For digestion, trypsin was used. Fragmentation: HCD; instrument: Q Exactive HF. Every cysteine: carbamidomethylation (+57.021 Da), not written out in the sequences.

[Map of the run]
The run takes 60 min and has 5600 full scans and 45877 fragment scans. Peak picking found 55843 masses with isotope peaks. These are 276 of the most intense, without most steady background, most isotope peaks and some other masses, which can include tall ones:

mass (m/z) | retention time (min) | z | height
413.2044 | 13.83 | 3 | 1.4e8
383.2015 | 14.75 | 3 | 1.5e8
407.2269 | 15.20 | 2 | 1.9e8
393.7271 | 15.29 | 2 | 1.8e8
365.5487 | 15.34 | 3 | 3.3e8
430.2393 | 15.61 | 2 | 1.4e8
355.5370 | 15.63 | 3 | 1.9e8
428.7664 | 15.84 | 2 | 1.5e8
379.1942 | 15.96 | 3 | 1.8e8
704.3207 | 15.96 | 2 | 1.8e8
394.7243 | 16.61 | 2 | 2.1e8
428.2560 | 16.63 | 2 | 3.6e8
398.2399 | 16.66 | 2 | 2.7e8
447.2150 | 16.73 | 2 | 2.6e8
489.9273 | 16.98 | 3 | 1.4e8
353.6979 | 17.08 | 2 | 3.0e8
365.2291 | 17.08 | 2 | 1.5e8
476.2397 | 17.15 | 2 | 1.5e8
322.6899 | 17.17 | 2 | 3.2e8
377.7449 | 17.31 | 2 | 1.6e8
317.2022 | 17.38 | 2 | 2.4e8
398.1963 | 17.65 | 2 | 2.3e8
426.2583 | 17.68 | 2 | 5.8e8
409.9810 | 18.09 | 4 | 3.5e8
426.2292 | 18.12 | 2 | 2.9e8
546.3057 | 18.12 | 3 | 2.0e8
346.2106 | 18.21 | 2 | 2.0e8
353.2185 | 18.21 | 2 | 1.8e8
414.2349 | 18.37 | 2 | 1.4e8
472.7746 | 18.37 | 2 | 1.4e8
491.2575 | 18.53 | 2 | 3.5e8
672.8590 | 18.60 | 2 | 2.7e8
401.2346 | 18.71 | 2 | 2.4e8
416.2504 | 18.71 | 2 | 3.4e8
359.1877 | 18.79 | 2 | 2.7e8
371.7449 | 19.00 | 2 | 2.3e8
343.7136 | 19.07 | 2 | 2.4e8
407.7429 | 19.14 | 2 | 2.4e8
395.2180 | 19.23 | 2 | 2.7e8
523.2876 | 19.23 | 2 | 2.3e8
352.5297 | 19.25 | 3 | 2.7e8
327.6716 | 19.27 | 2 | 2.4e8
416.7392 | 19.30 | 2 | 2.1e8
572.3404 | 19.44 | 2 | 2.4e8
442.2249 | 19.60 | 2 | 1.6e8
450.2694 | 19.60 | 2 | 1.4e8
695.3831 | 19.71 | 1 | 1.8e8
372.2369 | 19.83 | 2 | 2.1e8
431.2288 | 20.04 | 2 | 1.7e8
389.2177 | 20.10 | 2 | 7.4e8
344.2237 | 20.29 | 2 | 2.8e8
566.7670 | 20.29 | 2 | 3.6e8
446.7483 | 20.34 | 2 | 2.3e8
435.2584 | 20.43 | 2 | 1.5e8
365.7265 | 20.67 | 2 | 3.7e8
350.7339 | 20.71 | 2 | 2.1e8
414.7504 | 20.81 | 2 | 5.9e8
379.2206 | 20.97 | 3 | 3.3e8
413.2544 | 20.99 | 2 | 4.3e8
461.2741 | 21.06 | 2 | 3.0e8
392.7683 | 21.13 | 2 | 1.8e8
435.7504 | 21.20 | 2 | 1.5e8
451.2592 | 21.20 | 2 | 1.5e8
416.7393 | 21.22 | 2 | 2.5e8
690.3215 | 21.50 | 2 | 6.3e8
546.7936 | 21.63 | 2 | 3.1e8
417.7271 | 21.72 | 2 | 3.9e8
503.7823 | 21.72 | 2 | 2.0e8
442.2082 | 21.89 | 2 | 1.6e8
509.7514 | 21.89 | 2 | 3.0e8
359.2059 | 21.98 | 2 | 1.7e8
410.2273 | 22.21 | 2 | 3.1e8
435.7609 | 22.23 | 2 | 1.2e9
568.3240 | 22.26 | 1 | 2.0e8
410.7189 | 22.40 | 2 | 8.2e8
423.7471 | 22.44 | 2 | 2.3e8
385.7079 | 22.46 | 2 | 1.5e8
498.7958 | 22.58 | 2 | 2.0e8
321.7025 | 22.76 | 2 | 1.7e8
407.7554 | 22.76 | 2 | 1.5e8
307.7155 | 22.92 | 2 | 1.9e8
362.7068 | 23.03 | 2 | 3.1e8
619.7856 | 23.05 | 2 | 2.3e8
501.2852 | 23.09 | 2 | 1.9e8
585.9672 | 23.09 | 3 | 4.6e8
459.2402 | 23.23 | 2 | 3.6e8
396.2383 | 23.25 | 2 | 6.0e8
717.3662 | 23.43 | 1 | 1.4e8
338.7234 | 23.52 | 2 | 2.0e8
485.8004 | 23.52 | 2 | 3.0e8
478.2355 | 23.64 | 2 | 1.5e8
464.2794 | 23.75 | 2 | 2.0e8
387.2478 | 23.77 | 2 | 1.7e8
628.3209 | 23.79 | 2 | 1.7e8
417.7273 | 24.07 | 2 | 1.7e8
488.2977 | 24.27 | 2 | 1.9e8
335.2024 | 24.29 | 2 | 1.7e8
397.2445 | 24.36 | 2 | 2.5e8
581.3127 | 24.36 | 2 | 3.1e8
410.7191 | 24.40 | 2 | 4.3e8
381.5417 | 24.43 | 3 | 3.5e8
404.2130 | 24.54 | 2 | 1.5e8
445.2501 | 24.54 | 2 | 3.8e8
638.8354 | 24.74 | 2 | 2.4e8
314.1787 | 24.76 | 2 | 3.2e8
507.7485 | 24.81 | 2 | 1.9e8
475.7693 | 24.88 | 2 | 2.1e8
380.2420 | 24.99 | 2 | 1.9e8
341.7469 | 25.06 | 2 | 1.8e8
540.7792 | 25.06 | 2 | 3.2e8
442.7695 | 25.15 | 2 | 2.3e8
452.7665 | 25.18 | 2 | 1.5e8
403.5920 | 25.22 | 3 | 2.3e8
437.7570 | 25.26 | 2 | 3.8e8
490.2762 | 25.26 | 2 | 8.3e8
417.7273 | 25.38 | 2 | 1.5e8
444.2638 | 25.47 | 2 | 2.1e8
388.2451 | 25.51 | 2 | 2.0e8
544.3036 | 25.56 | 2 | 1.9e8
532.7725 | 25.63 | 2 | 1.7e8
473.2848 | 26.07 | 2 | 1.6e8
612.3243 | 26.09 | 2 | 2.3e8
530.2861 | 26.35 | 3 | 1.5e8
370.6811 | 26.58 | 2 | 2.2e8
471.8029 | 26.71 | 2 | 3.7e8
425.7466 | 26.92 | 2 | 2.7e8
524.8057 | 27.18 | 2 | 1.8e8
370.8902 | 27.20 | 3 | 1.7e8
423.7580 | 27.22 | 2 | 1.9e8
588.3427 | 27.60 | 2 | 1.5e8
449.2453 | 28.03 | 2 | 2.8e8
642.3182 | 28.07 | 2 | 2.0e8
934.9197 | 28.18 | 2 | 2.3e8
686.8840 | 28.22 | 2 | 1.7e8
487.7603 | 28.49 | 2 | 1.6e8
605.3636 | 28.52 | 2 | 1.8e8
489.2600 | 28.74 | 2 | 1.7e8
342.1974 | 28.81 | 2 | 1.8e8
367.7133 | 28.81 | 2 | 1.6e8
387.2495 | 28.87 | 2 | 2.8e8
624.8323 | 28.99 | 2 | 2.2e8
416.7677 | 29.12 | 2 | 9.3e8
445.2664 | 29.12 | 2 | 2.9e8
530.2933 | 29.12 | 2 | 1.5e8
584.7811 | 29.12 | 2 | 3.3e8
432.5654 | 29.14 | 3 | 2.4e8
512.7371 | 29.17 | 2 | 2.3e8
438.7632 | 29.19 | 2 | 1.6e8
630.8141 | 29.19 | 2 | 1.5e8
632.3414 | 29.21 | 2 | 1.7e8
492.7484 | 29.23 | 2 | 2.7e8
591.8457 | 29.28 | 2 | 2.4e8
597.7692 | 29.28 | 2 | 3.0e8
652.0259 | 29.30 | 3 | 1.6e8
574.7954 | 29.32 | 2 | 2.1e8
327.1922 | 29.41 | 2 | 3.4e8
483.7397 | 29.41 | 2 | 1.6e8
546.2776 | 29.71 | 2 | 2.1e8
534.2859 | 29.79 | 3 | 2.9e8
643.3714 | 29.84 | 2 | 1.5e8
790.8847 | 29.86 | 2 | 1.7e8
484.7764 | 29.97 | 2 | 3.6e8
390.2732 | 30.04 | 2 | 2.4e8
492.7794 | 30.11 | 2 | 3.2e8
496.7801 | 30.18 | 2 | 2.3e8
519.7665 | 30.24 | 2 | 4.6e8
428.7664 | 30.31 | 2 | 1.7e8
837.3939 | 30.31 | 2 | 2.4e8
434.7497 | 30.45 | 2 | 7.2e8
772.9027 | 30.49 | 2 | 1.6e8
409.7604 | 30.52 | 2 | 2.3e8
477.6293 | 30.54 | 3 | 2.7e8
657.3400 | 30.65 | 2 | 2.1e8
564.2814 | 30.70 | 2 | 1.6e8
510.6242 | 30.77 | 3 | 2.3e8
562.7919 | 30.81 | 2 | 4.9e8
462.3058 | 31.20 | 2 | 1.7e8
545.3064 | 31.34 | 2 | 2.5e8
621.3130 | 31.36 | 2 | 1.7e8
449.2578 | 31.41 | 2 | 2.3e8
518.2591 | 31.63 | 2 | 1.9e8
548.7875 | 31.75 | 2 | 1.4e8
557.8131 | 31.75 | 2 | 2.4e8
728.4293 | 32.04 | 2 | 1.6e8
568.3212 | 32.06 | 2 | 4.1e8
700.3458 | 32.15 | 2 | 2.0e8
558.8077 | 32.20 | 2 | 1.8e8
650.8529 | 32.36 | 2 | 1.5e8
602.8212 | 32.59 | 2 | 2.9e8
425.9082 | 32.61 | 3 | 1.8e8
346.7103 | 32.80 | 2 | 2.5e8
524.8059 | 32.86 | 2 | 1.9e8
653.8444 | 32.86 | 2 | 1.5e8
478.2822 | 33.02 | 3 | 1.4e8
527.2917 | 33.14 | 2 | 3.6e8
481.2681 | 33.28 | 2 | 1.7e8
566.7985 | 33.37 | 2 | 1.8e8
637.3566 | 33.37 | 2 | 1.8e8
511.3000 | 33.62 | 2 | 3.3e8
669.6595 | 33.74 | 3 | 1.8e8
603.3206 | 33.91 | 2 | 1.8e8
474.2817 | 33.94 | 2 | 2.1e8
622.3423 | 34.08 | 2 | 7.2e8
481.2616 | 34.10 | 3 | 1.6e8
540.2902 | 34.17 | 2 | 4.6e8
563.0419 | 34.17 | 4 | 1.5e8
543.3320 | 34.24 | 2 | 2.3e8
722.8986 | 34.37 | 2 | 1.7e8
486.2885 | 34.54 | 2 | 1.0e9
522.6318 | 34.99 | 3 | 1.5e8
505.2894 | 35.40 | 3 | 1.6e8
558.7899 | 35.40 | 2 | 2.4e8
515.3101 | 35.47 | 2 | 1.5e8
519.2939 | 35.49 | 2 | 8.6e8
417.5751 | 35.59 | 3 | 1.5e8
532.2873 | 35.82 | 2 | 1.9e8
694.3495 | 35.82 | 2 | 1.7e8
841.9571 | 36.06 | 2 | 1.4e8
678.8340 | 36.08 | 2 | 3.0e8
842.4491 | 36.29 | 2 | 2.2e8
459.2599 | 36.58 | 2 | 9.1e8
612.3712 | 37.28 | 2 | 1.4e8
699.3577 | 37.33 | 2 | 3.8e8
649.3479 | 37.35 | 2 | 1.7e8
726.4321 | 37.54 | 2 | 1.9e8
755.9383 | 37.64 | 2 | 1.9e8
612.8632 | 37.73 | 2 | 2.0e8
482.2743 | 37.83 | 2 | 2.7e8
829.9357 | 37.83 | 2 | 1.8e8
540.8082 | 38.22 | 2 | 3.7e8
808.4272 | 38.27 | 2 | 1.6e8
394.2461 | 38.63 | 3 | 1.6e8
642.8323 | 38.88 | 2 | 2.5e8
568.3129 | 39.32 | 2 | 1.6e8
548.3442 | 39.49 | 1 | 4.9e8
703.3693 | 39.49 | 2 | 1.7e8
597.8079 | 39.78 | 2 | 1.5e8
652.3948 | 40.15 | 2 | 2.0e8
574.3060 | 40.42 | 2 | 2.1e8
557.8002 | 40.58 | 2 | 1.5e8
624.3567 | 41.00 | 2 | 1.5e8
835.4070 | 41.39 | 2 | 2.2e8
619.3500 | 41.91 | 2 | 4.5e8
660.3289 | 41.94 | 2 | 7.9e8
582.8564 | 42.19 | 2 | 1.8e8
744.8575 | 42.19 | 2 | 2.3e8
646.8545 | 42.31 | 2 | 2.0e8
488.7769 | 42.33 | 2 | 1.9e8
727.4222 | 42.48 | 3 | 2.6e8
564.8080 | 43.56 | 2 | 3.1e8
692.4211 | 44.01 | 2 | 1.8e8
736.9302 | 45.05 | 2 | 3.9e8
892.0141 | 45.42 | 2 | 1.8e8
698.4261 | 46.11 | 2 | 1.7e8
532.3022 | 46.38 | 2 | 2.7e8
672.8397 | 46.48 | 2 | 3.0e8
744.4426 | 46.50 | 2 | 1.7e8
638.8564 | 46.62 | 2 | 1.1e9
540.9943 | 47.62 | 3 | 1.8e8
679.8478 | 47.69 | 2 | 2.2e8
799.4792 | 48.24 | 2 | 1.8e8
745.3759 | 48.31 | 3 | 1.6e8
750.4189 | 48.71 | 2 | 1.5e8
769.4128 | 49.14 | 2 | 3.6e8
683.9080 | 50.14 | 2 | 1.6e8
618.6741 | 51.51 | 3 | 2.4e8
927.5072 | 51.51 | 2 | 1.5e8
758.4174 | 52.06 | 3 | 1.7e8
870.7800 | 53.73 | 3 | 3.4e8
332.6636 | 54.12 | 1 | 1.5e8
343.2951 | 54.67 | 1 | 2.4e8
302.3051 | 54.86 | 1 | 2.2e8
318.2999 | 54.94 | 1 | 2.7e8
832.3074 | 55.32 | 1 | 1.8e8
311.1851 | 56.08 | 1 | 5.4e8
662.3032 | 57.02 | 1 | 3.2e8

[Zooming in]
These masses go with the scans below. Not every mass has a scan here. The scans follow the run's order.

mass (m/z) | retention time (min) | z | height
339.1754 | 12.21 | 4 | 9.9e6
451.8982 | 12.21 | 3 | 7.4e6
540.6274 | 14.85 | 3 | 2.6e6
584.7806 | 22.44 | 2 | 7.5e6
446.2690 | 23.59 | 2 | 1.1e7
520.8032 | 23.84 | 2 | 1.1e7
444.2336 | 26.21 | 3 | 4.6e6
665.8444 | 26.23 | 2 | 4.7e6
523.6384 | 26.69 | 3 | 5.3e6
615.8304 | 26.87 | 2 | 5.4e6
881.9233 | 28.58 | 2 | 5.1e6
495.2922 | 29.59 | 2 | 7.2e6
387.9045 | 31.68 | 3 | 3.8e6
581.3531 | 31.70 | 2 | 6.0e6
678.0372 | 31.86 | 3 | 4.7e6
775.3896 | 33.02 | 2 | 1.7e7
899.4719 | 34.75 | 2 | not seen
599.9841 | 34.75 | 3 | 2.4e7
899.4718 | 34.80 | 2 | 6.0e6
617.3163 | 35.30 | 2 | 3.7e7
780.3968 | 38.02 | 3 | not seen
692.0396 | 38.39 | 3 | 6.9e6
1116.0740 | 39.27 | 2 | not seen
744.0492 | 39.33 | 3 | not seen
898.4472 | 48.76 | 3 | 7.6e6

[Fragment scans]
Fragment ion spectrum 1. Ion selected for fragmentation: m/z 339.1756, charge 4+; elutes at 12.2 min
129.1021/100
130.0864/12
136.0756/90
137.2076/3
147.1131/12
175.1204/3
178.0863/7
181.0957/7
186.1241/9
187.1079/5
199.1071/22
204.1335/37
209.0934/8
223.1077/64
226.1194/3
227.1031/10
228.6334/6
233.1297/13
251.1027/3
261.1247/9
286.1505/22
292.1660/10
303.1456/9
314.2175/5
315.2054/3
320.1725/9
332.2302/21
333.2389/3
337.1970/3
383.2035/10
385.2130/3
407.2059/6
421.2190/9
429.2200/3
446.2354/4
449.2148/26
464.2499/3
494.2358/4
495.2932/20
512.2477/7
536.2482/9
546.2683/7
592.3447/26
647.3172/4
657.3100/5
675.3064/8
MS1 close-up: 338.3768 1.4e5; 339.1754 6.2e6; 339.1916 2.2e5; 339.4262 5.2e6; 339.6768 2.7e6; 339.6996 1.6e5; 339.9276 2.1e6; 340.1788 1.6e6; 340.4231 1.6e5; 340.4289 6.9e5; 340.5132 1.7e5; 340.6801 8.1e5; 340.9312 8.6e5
Potential peptides:
#1 SYREPEPYKGK (prob. 0.99)
Assignments:
129.1021	y1-H2O
130.0864	y1-NH3
136.0756	immonium Y
147.1131	y1
186.1241	y2-H2O
187.1079	y2-NH3
199.1071	int EP-CO
204.1335	y2
209.0934	int EP-H2O
223.1077	a2
227.1031	int EP
233.1297	int PY-CO
251.1027	b2
261.1247	int PY
286.1505	int RE
292.1660	int YK
314.2175	y3-H2O
315.2054	y3-NH3
320.1725	int YR
332.2302	y3
383.2035	int REP
407.2059	b3
449.2148	int YRE
495.2932	y4
512.2477	int REPE
536.2482	b4
546.2683	int YREP
592.3447	y5

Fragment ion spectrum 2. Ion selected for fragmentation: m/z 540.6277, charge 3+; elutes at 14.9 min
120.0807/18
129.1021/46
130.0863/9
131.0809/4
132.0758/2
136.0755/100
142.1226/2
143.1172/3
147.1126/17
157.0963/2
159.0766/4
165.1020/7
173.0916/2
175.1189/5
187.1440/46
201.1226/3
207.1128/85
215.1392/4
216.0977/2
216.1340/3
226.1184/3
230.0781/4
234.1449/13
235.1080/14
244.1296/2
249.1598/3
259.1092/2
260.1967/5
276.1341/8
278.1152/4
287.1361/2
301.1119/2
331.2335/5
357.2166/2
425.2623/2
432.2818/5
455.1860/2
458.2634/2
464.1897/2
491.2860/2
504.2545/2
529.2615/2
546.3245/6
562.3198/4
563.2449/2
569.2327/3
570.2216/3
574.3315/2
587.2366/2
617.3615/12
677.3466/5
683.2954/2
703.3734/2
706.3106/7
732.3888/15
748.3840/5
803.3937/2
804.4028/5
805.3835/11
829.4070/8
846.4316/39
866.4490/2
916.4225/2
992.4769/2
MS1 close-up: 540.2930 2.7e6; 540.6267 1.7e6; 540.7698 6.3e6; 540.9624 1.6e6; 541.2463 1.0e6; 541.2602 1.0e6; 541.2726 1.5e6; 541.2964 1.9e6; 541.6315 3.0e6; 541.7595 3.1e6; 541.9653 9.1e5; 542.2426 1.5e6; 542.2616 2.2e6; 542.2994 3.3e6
Potential peptides:
#1 TIKDLGDKADAGTVSK picked at isotope +1 (prob. 0.98)
Assignments:
129.1021	y1-H2O
130.0863	y1-NH3
147.1126	y1
187.1440	a2
215.1392	b2
216.1340	y2-H2O
234.1449	y2
458.2634	b4
491.2860	y5
562.3198	y6
677.3466	y7
748.3840	y8

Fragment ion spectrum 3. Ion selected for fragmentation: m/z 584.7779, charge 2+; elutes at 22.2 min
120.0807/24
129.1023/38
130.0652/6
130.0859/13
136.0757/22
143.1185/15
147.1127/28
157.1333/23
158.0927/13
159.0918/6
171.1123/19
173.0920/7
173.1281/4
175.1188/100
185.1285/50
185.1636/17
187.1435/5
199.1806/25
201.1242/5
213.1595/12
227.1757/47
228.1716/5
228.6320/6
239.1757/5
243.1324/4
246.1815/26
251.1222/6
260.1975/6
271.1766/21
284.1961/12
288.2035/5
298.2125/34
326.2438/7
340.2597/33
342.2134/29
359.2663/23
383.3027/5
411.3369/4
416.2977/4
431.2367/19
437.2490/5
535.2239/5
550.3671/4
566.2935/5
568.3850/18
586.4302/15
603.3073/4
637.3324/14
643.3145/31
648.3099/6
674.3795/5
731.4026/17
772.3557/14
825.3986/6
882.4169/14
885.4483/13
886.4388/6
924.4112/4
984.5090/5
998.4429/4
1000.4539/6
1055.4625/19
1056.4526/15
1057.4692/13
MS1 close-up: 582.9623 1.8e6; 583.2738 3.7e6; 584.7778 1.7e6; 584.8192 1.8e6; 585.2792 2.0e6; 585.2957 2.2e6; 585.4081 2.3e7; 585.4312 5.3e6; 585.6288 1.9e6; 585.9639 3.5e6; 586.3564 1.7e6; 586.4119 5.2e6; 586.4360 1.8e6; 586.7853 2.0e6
Potential peptides:
#1 IGDGGMAEVYR picked at isotope +1 (prob. 0.99)
Assignments:
136.0757	immonium Y
143.1185	a2
158.0927	y1-NH3
171.1123	b2
175.1188	y1
437.2490	y3
566.2935	y4
637.3324	y5
825.3986	y7
882.4169	y8

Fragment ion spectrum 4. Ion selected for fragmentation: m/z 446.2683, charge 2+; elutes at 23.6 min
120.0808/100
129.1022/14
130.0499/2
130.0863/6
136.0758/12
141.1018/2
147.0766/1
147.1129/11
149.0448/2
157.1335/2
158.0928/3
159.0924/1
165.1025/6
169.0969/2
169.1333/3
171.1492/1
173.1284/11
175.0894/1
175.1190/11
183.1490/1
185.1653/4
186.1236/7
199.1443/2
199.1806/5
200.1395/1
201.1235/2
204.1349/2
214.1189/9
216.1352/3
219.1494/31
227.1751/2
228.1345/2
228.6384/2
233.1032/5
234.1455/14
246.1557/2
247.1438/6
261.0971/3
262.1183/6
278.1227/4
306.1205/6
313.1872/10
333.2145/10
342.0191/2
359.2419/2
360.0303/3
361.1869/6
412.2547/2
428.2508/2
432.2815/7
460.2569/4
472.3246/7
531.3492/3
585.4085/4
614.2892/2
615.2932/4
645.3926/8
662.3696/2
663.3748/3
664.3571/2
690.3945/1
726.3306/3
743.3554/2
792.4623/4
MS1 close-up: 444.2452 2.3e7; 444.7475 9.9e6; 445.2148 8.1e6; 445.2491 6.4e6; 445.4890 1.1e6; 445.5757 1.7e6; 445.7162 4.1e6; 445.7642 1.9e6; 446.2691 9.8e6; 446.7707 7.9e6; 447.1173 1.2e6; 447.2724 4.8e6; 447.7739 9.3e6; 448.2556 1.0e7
Potential peptides:
#1 VFNVVVSK (prob. 0.99)
Assignments:
120.0808	immonium F
129.1022	y1-H2O
130.0863	y1-NH3
147.1129	y1
171.1492	int VV-CO
186.1236	int NV-CO
199.1443	int VV
214.1189	int NV
216.1352	y2-H2O
219.1494	a2
234.1455	y2
247.1438	b2
262.1183	int FN
313.1872	int NVV
333.2145	y3
361.1869	b3
412.2547	int NVVV
432.2815	y4
460.2569	b4
531.3492	y5
645.3926	y6
792.4623	y7

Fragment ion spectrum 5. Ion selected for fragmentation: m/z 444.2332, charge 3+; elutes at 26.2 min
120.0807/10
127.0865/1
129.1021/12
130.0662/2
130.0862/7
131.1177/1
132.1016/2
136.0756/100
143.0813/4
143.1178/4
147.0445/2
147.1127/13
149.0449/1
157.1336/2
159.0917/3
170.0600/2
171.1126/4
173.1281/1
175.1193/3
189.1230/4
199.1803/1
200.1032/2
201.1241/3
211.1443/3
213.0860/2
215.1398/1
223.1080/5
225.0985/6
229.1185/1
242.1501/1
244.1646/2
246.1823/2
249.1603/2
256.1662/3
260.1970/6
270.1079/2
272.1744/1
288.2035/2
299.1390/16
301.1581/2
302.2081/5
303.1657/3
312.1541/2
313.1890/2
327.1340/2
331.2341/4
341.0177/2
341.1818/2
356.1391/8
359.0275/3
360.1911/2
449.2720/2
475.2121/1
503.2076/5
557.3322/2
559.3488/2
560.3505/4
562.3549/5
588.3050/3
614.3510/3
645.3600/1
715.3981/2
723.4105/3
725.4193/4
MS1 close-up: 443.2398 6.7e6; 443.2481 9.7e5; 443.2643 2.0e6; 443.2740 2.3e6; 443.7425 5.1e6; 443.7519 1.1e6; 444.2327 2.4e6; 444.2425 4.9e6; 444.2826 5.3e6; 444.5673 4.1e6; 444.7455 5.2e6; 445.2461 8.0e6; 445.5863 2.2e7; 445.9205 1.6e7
Potential peptides:
#1 SHMFITGPDVVK (prob. 0.99)
Assignments:
120.0807	immonium F
129.1021	y1-H2O
130.0862	y1-NH3
147.1127	y1
173.1281	y3++
225.0985	b2
246.1823	y2
356.1391	b3
475.2121	a4
503.2076	b4
557.3322	y5
614.3510	y6
715.3981	y7

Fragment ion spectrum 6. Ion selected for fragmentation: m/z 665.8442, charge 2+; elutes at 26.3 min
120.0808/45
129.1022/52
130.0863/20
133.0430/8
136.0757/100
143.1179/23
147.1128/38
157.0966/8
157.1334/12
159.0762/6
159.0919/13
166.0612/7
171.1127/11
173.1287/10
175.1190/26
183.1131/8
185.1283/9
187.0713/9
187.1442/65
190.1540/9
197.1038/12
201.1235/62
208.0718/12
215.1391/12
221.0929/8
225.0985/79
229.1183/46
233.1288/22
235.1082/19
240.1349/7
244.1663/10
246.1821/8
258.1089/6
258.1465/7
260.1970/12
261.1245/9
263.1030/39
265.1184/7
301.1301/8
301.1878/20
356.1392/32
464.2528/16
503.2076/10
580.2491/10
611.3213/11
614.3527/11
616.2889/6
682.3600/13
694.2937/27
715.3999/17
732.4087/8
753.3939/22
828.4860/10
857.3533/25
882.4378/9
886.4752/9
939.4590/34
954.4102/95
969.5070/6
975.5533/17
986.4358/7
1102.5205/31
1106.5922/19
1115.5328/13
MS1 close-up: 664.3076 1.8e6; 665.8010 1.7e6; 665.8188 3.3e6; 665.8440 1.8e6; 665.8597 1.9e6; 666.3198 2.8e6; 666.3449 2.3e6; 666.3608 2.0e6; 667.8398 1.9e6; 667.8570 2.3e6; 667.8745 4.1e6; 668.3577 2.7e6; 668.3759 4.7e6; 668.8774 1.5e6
The same neutral mass as scan 5, at another charge and at about the same time. Shared peaks include that scan's b2, b3, b4, y1, y2, y6 and y7.
Potential peptides:
#1 SHMFITGPDVVK (prob. 0.99)
Assignments:
120.0808	immonium F
129.1022	y1-H2O
130.0863	y1-NH3
147.1128	y1
197.1038	a2
225.0985	b2
246.1821	y2
356.1392	b3
503.2076	b4
614.3527	y6
616.2889	b5
715.3999	y7
828.4860	y8
975.5533	y9
986.4358	b9
1106.5922	y10
Another precursor seems to contribute: VEYGEAAFYGPK, 2+, precursor 665.82. Ions: b2 229.1183, y2 244.1663, y3 301.1878, y4 464.2528, y5 611.3213, y6 682.3600, y7 753.3939, y8 882.4378, y9 939.4590, y10 1102.5205

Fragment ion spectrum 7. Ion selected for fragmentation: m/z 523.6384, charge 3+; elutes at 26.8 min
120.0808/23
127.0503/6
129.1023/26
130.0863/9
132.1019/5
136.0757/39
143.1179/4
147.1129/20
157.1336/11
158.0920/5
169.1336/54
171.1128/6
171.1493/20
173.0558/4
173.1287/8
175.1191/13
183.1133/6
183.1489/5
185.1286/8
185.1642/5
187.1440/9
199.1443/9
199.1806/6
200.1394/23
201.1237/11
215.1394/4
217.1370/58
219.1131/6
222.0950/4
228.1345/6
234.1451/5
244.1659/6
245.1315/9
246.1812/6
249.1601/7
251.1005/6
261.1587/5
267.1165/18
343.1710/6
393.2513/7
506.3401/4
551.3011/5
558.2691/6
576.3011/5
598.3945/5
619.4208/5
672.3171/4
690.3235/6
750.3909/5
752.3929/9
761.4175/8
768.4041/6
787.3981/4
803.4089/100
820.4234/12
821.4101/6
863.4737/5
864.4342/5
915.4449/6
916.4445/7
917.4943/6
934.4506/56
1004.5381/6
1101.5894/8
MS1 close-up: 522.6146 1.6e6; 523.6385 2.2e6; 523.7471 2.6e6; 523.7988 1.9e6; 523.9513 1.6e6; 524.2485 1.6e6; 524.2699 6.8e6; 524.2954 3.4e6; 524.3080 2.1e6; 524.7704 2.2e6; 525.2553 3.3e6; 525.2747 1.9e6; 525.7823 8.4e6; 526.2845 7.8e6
Potential peptides:
#1 VVIGVPSGVTEVEKR (prob. 0.90)
Assignments:
158.0920	y1-NH3
171.1493	a2
175.1191	y1
199.1443	b2
551.3011	y10++
761.4175	y6
1004.5381	y9
1101.5894	y10

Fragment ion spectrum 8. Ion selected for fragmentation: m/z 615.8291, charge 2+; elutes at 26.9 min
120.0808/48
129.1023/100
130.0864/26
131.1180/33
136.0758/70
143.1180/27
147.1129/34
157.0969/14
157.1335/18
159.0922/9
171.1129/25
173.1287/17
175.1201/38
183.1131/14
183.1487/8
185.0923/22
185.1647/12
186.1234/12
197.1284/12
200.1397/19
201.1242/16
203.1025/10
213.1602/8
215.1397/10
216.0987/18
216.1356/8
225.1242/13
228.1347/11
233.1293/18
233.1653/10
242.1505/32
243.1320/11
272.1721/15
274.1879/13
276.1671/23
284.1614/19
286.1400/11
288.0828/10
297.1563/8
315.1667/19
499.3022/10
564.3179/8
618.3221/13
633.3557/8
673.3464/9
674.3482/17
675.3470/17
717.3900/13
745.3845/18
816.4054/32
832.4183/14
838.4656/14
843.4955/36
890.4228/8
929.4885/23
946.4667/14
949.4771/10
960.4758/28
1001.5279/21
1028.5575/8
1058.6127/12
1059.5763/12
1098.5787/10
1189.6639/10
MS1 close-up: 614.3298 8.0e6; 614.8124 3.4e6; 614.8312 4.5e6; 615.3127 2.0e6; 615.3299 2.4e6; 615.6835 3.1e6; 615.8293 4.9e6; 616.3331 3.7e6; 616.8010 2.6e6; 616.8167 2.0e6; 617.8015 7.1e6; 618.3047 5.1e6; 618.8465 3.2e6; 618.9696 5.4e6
Potential peptides:
#1 TTVLAMDQVPR (prob. 0.90)
Assignments:
175.1201	y1
185.0923	b2-H2O
203.1025	b2
272.1721	y2
284.1614	b3-H2O
499.3022	y4
816.4054	y7
929.4885	y8
1028.5575	y9

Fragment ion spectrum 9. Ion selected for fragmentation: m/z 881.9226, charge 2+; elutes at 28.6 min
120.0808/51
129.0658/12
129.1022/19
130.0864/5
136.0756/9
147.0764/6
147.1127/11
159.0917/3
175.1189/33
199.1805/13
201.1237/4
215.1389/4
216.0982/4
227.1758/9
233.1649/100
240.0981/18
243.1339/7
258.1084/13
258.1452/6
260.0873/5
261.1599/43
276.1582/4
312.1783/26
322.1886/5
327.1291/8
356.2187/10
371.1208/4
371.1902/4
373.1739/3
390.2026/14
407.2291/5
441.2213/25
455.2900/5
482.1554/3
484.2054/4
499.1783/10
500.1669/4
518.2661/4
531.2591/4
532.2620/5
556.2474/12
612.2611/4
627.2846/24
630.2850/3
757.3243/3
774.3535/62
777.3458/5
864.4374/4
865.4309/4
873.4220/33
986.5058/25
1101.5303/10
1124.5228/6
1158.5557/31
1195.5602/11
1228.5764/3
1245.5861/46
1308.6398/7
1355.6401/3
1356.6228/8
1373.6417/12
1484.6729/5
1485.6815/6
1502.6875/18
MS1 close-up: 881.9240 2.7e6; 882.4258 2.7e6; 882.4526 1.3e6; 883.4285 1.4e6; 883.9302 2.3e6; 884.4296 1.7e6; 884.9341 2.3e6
Potential peptides: not identified

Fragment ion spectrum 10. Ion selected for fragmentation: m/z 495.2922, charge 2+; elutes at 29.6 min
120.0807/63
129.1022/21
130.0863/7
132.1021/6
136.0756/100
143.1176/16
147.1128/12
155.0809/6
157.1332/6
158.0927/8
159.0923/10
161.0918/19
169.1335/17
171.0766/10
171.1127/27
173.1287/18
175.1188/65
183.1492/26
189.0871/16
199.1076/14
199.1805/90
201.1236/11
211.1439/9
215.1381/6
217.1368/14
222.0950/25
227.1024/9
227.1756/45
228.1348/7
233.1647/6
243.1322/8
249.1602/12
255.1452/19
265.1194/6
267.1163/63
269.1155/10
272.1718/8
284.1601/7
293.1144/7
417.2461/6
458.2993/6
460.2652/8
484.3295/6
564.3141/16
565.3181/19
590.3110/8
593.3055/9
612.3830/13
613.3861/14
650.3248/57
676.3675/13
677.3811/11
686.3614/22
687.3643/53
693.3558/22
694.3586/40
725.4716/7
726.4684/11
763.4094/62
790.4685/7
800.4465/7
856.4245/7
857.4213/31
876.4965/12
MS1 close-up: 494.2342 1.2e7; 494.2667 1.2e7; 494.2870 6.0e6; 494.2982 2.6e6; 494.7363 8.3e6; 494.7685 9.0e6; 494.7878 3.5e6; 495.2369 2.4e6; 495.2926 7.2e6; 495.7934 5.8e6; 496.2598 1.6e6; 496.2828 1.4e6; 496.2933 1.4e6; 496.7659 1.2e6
Potential peptides:
#1 ILIGSSFPR (prob. 0.95)
Assignments:
120.0807	immonium F
158.0927	y1-NH3
175.1188	y1
199.1805	a2
227.1756	b2
255.1452	y2-NH3
272.1718	y2
593.3055	y5
650.3248	y6
763.4094	y7
876.4965	y8

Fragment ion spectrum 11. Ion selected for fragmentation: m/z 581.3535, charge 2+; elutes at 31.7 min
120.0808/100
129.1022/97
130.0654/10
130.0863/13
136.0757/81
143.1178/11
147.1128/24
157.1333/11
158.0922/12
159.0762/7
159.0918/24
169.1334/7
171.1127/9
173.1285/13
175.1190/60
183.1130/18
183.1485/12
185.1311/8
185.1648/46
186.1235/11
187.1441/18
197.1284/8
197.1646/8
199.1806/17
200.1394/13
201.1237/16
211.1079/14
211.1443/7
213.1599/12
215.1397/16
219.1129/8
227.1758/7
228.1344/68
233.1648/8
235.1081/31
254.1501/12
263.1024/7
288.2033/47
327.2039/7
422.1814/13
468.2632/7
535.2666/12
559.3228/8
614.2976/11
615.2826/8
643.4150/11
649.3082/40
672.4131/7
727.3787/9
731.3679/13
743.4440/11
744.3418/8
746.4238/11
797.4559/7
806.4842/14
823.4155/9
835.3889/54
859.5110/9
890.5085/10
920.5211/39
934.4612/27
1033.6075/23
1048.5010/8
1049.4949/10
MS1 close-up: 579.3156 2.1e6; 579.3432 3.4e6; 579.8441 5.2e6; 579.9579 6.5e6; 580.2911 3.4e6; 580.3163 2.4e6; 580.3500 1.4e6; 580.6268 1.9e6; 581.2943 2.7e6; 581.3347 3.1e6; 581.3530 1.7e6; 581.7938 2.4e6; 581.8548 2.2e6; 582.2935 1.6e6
Potential peptides:
#1 KLNYIELLR (prob. 0.99)
Assignments:
136.0757	immonium Y
158.0922	y1-NH3
175.1190	y1
288.2033	y2
643.4150	y5
806.4842	y6
920.5211	y7
1033.6075	y8

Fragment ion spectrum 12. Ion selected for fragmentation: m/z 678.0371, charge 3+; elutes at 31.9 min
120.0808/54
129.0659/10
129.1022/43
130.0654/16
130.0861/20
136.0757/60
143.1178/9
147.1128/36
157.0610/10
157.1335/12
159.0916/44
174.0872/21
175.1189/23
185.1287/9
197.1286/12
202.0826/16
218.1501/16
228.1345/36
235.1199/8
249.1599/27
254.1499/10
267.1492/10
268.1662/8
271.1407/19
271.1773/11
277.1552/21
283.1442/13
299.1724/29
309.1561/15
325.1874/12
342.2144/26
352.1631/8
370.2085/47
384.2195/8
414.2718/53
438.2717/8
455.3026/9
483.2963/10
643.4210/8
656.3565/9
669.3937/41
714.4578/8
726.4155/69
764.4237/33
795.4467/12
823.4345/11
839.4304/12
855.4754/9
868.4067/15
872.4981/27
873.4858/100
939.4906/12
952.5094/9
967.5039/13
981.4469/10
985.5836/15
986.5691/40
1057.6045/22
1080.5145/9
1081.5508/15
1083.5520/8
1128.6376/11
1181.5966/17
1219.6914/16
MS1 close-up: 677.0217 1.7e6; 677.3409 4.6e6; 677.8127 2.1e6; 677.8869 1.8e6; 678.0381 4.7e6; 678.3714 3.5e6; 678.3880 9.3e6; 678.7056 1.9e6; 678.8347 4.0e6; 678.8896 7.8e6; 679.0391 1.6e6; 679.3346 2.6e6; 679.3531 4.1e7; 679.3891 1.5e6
Potential peptides:
#1 RLWPEEGVVDHAGIAAALK (prob. 0.90)
Assignments:
129.1022	y1-H2O
130.0861	y1-NH3
147.1128	y1
159.0916	immonium W
643.4210	y7
714.4578	y8
967.5039	b8
1181.5966	b10
Another precursor seems to contribute: AGVAAIFGPGTPVAK, 2+, precursor 678.39. Ions: b2 129.0659, y2 218.1501, b3 228.1345, b4 299.1724, b5 370.2085, y4 414.2718, b6 483.2963, y7 669.3937, y8 726.4155, y9 873.4858, y10 986.5691, y11 1057.6045

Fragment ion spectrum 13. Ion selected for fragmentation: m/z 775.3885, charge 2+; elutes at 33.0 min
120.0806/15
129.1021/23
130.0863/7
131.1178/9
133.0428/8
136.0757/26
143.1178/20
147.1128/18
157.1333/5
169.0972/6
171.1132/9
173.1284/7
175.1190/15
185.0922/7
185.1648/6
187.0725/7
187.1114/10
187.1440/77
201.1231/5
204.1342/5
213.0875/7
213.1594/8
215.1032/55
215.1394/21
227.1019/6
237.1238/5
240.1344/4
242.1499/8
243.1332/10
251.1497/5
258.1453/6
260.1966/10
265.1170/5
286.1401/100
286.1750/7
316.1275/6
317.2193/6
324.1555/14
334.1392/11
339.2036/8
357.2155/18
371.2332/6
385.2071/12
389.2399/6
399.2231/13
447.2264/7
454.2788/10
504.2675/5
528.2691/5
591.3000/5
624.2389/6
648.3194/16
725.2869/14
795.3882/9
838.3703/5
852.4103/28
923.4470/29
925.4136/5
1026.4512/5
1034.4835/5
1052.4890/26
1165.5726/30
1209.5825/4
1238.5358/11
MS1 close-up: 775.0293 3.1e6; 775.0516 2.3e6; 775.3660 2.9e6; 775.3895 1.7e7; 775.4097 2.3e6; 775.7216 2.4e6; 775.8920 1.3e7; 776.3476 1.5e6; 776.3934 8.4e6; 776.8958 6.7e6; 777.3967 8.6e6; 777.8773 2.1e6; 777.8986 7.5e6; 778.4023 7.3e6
Potential peptides:
#1 VDAVLEAGFGSDELK (prob. 0.99)
Assignments:
120.0806	immonium F
129.1021	y1-H2O
130.0863	y1-NH3
143.1178	int AV-CO
147.1128	y1
171.1132	int AV
185.1648	int VL-CO
187.0725	int DA
213.1594	int VL
215.1032	b2
215.1394	int LE-CO
243.1332	int LE
258.1453	a3
260.1966	y2
286.1401	b3
357.2155	a4
371.2332	y3-H2O
385.2071	b4
389.2399	y3
399.2231	int DAVL
504.2675	y4
591.3000	y5
648.3194	y6
795.3882	y7
852.4103	y8
923.4470	y9
1034.4835	y10-H2O
1052.4890	y10
1165.5726	y11

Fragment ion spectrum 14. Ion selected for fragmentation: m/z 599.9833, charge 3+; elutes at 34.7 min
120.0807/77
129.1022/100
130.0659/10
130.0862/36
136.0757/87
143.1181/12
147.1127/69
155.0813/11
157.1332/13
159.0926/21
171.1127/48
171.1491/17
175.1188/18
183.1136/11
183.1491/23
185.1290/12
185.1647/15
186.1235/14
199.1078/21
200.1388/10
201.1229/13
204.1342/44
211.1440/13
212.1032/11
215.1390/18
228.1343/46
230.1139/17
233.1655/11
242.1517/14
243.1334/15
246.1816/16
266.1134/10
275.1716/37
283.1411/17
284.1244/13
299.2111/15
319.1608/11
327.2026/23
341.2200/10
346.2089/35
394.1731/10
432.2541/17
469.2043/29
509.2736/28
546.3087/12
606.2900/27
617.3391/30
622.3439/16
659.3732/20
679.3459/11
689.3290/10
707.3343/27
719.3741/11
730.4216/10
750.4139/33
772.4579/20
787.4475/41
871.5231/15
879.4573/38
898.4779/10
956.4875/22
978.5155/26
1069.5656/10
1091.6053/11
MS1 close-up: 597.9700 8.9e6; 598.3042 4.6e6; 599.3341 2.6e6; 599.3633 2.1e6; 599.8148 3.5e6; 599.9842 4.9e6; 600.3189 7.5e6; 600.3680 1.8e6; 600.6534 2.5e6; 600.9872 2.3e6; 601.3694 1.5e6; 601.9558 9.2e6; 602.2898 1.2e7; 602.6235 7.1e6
Potential peptides:
#1 TPLEEHLVEGALYAAGK (prob. 0.99)
Assignments:
129.1022	y1-H2O
130.0862	y1-NH3
136.0757	immonium Y
147.1127	y1
171.1127	a2
186.1235	y2-H2O
199.1078	b2
204.1342	y2
242.1517	int GAL
275.1716	y3
346.2089	y4
509.2736	y5
546.3087	y11++
606.2900	int PLEEH
689.3290	b6-H2O
707.3343	b6
719.3741	int PLEEHL
750.4139	y8
879.4573	y9
1091.6053	y11

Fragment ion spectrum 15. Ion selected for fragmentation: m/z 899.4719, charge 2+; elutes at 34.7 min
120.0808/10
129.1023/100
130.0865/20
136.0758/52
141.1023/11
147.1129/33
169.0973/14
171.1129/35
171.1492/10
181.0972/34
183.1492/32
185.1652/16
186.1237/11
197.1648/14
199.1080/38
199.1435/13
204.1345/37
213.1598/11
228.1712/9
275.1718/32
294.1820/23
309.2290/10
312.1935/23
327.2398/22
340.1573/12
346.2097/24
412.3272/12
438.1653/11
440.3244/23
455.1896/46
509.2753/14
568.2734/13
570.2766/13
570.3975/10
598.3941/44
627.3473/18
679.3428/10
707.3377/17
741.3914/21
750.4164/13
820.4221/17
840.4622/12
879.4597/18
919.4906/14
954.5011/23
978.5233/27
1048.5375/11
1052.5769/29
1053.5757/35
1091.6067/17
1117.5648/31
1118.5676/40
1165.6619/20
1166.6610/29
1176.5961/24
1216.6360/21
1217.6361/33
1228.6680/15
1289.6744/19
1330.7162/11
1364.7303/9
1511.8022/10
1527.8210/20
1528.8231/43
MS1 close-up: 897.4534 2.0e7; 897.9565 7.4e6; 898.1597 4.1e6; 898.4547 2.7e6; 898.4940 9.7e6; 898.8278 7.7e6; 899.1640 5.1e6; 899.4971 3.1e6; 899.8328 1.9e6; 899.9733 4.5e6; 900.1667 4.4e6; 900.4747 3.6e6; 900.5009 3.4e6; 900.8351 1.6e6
Same neutral mass as scan 14, at another charge and at about the same time. The peaks in common include that scan's y1, y2, y3, y4, y5, y8, y9 and y11.
Potential peptides:
#1 TPLEEHLVEGALYAAGK (prob. 0.99)
Assignments:
129.1023	y1-H2O
130.0865	y1-NH3
136.0758	immonium Y
147.1129	y1
171.1129	a2
181.0972	b2-H2O
186.1237	y2-H2O
199.1080	b2
204.1345	y2
275.1718	y3
294.1820	b3-H2O
312.1935	b3
346.2097	y4
509.2753	y5
570.2766	b5
679.3428	a6
707.3377	b6
750.4164	y8
820.4221	b7
879.4597	y9
919.4906	b8
978.5233	y10
1048.5375	b9
1091.6067	y11
1176.5961	b11
1228.6680	y12
1289.6744	b12

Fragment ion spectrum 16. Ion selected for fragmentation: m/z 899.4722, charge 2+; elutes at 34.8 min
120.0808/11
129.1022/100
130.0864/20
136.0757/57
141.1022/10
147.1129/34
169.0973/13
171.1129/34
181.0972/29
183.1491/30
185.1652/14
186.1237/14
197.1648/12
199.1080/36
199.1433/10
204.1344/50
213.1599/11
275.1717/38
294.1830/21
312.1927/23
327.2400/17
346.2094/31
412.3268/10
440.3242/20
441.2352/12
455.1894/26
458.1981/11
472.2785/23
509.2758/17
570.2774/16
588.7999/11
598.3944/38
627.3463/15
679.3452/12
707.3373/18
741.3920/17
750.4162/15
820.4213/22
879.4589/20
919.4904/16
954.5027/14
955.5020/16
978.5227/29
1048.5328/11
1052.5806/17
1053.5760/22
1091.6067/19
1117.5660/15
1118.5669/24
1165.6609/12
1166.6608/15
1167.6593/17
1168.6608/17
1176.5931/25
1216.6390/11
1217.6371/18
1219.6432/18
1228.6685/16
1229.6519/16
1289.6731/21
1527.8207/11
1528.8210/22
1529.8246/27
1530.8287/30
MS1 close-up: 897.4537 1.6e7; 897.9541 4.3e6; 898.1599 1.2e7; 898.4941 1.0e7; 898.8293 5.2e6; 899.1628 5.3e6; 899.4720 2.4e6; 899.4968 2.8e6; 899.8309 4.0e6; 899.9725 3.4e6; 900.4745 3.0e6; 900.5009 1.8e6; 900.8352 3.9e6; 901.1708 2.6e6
The same precursor as scan 15 and at about the same time. Recurring here: that scan's y3, y4, y5, y8, y9, y10, y11 and y12.
Potential peptides:
#1 TPLEEHLVEGALYAAGK (prob. 0.99)
Assignments:
129.1022	y1-H2O
130.0864	y1-NH3
136.0757	immonium Y
147.1129	y1
171.1129	a2
181.0972	b2-H2O
185.1652	int LV-CO
186.1237	y2-H2O
199.1080	b2
204.1344	y2
213.1599	int LV
275.1717	y3
294.1830	b3-H2O
312.1927	b3
346.2094	y4
441.2352	b4
509.2758	y5
570.2774	b5
588.7999	b11++
679.3452	a6
707.3373	b6
750.4162	y8
820.4213	b7
879.4589	y9
919.4904	b8
978.5227	y10
1048.5328	b9
1091.6067	y11
1176.5931	b11
1228.6685	y12
1289.6731	b12

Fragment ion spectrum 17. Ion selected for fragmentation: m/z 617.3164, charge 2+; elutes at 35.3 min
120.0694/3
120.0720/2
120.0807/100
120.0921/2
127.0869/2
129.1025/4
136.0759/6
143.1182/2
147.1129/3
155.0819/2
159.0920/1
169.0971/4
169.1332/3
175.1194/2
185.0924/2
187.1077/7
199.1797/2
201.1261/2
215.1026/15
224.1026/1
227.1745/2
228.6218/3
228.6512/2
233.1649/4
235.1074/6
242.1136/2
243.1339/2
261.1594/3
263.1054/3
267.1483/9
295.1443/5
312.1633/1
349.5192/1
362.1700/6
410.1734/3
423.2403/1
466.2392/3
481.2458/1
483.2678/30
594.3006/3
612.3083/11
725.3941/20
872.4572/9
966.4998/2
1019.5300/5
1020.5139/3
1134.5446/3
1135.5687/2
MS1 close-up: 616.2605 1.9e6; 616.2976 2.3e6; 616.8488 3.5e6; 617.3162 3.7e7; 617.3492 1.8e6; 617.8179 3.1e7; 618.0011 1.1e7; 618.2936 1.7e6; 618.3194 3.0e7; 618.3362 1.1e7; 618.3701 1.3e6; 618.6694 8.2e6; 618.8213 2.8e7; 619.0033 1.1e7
Potential peptides:
#1 VDFFLEPGGPR (prob. 0.99)
Assignments:
120.0807	immonium F
127.0869	int PG-CO
155.0819	int PG
175.1194	y1
187.1077	a2
215.1026	b2
233.1649	int FL-CO
243.1339	int LE
261.1594	int FL
267.1483	int FF-CO
295.1443	int FF
312.1633	y3-NH3
362.1700	b3
410.1734	int DFF
466.2392	y5-NH3
483.2678	y5
594.3006	y6-H2O
612.3083	y6
725.3941	y7
872.4572	y8
1019.5300	y9
1134.5446	y10

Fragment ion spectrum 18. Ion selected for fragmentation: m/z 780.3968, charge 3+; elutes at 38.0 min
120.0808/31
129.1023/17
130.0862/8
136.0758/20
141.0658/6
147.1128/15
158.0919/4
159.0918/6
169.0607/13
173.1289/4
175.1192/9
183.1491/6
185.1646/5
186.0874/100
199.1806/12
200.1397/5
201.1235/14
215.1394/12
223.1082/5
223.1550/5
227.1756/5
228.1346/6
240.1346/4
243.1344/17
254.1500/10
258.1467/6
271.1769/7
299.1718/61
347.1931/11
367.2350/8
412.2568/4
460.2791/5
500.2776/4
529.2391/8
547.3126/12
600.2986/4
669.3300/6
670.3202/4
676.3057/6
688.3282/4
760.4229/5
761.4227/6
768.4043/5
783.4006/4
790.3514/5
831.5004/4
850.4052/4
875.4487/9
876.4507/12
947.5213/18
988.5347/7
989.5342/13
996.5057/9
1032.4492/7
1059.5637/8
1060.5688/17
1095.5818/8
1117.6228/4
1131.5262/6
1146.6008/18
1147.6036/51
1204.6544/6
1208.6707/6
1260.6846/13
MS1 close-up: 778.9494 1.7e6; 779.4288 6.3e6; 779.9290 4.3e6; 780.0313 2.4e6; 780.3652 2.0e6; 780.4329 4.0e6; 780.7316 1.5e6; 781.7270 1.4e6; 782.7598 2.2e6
Potential peptides:
#1 HIDYFNNQVIVDLVEQQHK (prob. 0.99)
Assignments:
120.0808	immonium F
129.1023	y1-H2O
130.0862	y1-NH3
136.0758	immonium Y
147.1128	y1
223.1550	a2
529.2391	b4
669.3300	y5
676.3057	b5
768.4043	y6
790.3514	b6
996.5057	y8
1032.4492	b8
1095.5818	y9
1131.5262	b9
1208.6707	y10

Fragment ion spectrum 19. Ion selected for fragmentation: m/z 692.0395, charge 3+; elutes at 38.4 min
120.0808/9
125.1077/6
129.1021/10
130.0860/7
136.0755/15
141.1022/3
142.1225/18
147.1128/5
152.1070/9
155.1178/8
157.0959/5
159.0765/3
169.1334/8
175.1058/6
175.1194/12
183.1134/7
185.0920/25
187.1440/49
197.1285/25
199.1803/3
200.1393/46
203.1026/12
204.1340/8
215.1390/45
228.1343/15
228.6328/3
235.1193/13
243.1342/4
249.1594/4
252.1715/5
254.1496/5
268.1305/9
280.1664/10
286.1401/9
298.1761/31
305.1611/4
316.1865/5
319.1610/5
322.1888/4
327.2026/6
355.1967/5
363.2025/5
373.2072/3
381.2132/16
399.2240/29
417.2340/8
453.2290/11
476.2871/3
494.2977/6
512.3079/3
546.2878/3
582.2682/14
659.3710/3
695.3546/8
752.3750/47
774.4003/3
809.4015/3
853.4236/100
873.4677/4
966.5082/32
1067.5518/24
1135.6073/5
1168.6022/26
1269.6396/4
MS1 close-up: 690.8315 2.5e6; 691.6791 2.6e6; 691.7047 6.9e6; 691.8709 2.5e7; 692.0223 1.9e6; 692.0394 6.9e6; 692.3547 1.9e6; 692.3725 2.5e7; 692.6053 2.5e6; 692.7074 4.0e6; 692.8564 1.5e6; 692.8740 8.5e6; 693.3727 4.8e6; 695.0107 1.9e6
Potential peptides:
#1 NLVYTPHIYVVDLNIDGK picked at isotope +1 (prob. 0.90)
Assignments:
129.1021	y1-H2O
130.0860	y1-NH3
136.0755	immonium Y
147.1128	y1
200.1393	a2
204.1340	y2
228.1343	b2
319.1610	y3
327.2026	b3
546.2878	y5
659.3710	y6
774.4003	y7
873.4677	y8
1135.6073	y10

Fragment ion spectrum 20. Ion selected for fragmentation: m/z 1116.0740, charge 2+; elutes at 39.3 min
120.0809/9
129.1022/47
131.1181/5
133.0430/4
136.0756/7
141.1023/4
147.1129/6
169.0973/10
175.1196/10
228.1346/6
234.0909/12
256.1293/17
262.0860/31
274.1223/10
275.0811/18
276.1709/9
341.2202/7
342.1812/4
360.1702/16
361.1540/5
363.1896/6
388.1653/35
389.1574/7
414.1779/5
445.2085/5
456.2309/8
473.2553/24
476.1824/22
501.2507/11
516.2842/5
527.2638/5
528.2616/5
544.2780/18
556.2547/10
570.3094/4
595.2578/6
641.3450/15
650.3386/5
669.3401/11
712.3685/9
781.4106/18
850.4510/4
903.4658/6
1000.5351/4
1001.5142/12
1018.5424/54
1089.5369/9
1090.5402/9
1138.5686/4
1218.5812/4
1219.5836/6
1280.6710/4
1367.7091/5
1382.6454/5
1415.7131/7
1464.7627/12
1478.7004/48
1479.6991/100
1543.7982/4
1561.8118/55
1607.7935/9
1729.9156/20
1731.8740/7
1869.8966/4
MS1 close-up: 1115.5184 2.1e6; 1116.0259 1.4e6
Potential peptides:
#1 LCGGLPAPPSYVPASLSSLTDK picked at isotope +1 (prob. 0.99)
Assignments:
129.1022	y1-H2O
133.0430	immonium C(cam)
136.0756	immonium Y
147.1129	y1
228.1346	int GGL
256.1293	int PAS
274.1223	b2
275.0811	int CGG
360.1702	a4
363.1896	y3
388.1653	b4
445.2085	int PPSY
473.2553	a5
501.2507	b5
544.2780	int PPSYV
641.3450	a7
650.3386	y6
669.3401	b7
781.4106	y15++
850.4510	y8
1000.5351	y10-H2O
1001.5142	y10-NH3
1018.5424	y10
1280.6710	y12
1367.7091	y13
1464.7627	y14
1543.7982	y15-H2O
1561.8118	y15
1729.9156	y17

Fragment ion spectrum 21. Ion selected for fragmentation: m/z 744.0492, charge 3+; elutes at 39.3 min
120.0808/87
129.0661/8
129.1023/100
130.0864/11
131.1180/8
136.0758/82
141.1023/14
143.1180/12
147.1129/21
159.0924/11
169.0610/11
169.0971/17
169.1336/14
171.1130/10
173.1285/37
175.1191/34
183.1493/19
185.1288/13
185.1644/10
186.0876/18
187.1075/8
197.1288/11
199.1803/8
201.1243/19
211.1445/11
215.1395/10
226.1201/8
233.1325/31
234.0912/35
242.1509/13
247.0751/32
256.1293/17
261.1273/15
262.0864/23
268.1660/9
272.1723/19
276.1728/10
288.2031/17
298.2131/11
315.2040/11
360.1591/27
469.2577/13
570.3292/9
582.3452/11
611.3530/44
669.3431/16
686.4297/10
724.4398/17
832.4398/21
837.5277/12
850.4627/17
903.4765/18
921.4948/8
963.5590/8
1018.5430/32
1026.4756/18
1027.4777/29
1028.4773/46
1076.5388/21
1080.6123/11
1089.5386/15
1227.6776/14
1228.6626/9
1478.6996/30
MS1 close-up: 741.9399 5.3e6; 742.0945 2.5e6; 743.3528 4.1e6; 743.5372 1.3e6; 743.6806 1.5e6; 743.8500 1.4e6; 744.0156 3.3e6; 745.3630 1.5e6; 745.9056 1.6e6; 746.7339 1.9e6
Potential peptides:
#1 LCGGLPAPPSYVPASLSSLTDK (prob. 0.60)
Assignments:
129.1023	y1-H2O
130.0864	y1-NH3
136.0758	immonium Y
147.1129	y1
669.3431	b7
832.4398	y8-H2O
850.4627	y8
903.4765	y9-H2O
921.4948	y9
1018.5430	y10

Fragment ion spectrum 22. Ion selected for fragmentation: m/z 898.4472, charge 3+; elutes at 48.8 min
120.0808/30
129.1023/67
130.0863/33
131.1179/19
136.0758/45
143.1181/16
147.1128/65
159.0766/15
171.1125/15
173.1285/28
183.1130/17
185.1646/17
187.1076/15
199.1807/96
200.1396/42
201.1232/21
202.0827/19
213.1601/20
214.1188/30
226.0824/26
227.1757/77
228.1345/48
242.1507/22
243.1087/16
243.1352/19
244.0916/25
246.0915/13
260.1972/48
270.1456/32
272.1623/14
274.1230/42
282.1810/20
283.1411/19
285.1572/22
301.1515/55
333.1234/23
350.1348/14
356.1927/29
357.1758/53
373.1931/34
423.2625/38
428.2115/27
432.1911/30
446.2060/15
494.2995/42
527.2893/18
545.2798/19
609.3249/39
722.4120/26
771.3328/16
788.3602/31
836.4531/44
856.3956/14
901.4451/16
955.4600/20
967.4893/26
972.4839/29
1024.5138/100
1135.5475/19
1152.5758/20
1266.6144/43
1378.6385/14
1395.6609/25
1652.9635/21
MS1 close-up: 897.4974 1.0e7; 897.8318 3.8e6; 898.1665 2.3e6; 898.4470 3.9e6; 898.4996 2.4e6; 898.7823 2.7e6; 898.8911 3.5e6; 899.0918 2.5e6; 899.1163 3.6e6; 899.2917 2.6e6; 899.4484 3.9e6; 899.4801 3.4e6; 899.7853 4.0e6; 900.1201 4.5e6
Potential peptides:
#1 VSNMINELAVNLENQGMNLDAYLK (prob. 0.99)
Assignments:
129.1023	y1-H2O
130.0863	y1-NH3
136.0758	immonium Y
143.1181	int AV-CO
147.1128	y1
171.1125	int AV
187.1076	b2
200.1396	int IN-CO
202.0827	int SN
214.1188	int VN
226.0824	int NE-H2O
228.1345	int IN
243.1087	int NQ
243.1352	int EL
244.0916	int NE
246.0915	int NM
260.1972	y2
283.1411	b3-H2O
285.1572	int AVN
301.1515	b3
333.1234	int SNM
350.1348	int DAY
357.1758	int INE
423.2625	y3
428.2115	int NELA
432.1911	b4
446.2060	int SNMI
494.2995	y4
545.2798	b5
609.3249	y5
722.4120	y6
771.3328	b7-NH3
788.3602	b7
836.4531	y7
901.4451	b8
955.4600	b9-NH3
967.4893	y8
972.4839	b9
1024.5138	y9
1135.5475	y10-NH3
1152.5758	y10
1266.6144	y11
1378.6385	y12-NH3
1395.6609	y12

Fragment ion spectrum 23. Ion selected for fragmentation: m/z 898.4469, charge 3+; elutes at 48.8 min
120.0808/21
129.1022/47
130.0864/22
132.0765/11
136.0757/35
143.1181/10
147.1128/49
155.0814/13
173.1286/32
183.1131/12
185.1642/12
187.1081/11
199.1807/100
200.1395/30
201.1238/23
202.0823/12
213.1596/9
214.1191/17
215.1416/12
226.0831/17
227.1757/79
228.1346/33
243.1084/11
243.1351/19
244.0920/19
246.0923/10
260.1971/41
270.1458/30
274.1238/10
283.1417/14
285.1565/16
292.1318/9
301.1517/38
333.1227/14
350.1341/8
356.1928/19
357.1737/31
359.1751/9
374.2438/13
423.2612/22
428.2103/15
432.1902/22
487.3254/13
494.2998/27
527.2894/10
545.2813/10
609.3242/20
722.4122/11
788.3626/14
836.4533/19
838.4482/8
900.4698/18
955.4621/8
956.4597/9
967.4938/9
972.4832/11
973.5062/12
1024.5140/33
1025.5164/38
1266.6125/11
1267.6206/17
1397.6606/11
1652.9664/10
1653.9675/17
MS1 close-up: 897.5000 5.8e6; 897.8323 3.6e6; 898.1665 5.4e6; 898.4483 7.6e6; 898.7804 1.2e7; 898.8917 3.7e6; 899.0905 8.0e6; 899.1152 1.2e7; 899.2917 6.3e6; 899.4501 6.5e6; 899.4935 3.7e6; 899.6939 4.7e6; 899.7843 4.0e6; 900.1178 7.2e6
Same precursor as scan 22 and at about the same time. The peaks in common include scan 22's y3, y4, y5, y6, y7, y8, y9 and y11.
Potential peptides:
#1 VSNMINELAVNLENQGMNLDAYLK (prob. 0.99)
Assignments:
129.1022	y1-H2O
130.0864	y1-NH3
136.0757	immonium Y
147.1128	y1
187.1081	b2
260.1971	y2
283.1417	b3-H2O
285.1565	int AVN
301.1517	b3
333.1227	int SNM
350.1341	int DAY
359.1751	int NMI
423.2612	y3
432.1902	b4
494.2998	y4
545.2813	b5
609.3242	y5
722.4122	y6
788.3626	b7
836.4533	y7
955.4621	b9-NH3
956.4597	b9-NH3 isotope
967.4938	y8
972.4832	b9
1024.5140	y9
1025.5164	y9 isotope
1266.6125	y11
1267.6206	y11 isotope

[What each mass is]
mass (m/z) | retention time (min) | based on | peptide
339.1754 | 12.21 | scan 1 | SYREPEPYKGK
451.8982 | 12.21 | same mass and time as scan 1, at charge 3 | SYREPEPYKGK
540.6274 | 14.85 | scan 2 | TIKDLGDKADAGTVSK picked at isotope +1
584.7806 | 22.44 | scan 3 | IGDGGMAEVYR picked at isotope +1
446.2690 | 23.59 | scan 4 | VFNVVVSK
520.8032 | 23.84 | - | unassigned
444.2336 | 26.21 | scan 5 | SHMFITGPDVVK
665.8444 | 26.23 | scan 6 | SHMFITGPDVVK
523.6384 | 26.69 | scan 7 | VVIGVPSGVTEVEKR
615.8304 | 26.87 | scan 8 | TTVLAMDQVPR
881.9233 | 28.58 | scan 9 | unassigned
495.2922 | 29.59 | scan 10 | ILIGSSFPR
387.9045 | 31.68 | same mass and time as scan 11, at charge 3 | KLNYIELLR
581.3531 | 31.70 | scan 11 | KLNYIELLR
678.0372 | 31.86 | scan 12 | RLWPEEGVVDHAGIAAALK
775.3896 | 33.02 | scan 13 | VDAVLEAGFGSDELK
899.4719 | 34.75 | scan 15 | TPLEEHLVEGALYAAGK
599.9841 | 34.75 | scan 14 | TPLEEHLVEGALYAAGK
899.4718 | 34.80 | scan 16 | TPLEEHLVEGALYAAGK
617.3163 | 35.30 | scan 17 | VDFFLEPGGPR
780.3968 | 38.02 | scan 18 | HIDYFNNQVIVDLVEQQHK
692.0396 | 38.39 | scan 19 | NLVYTPHIYVVDLNIDGK picked at isotope +1
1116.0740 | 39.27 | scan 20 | LCGGLPAPPSYVPASLSSLTDK picked at isotope +1
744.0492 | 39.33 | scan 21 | LCGGLPAPPSYVPASLSSLTDK (uncertain)
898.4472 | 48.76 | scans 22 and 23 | VSNMINELAVNLENQGMNLDAYLK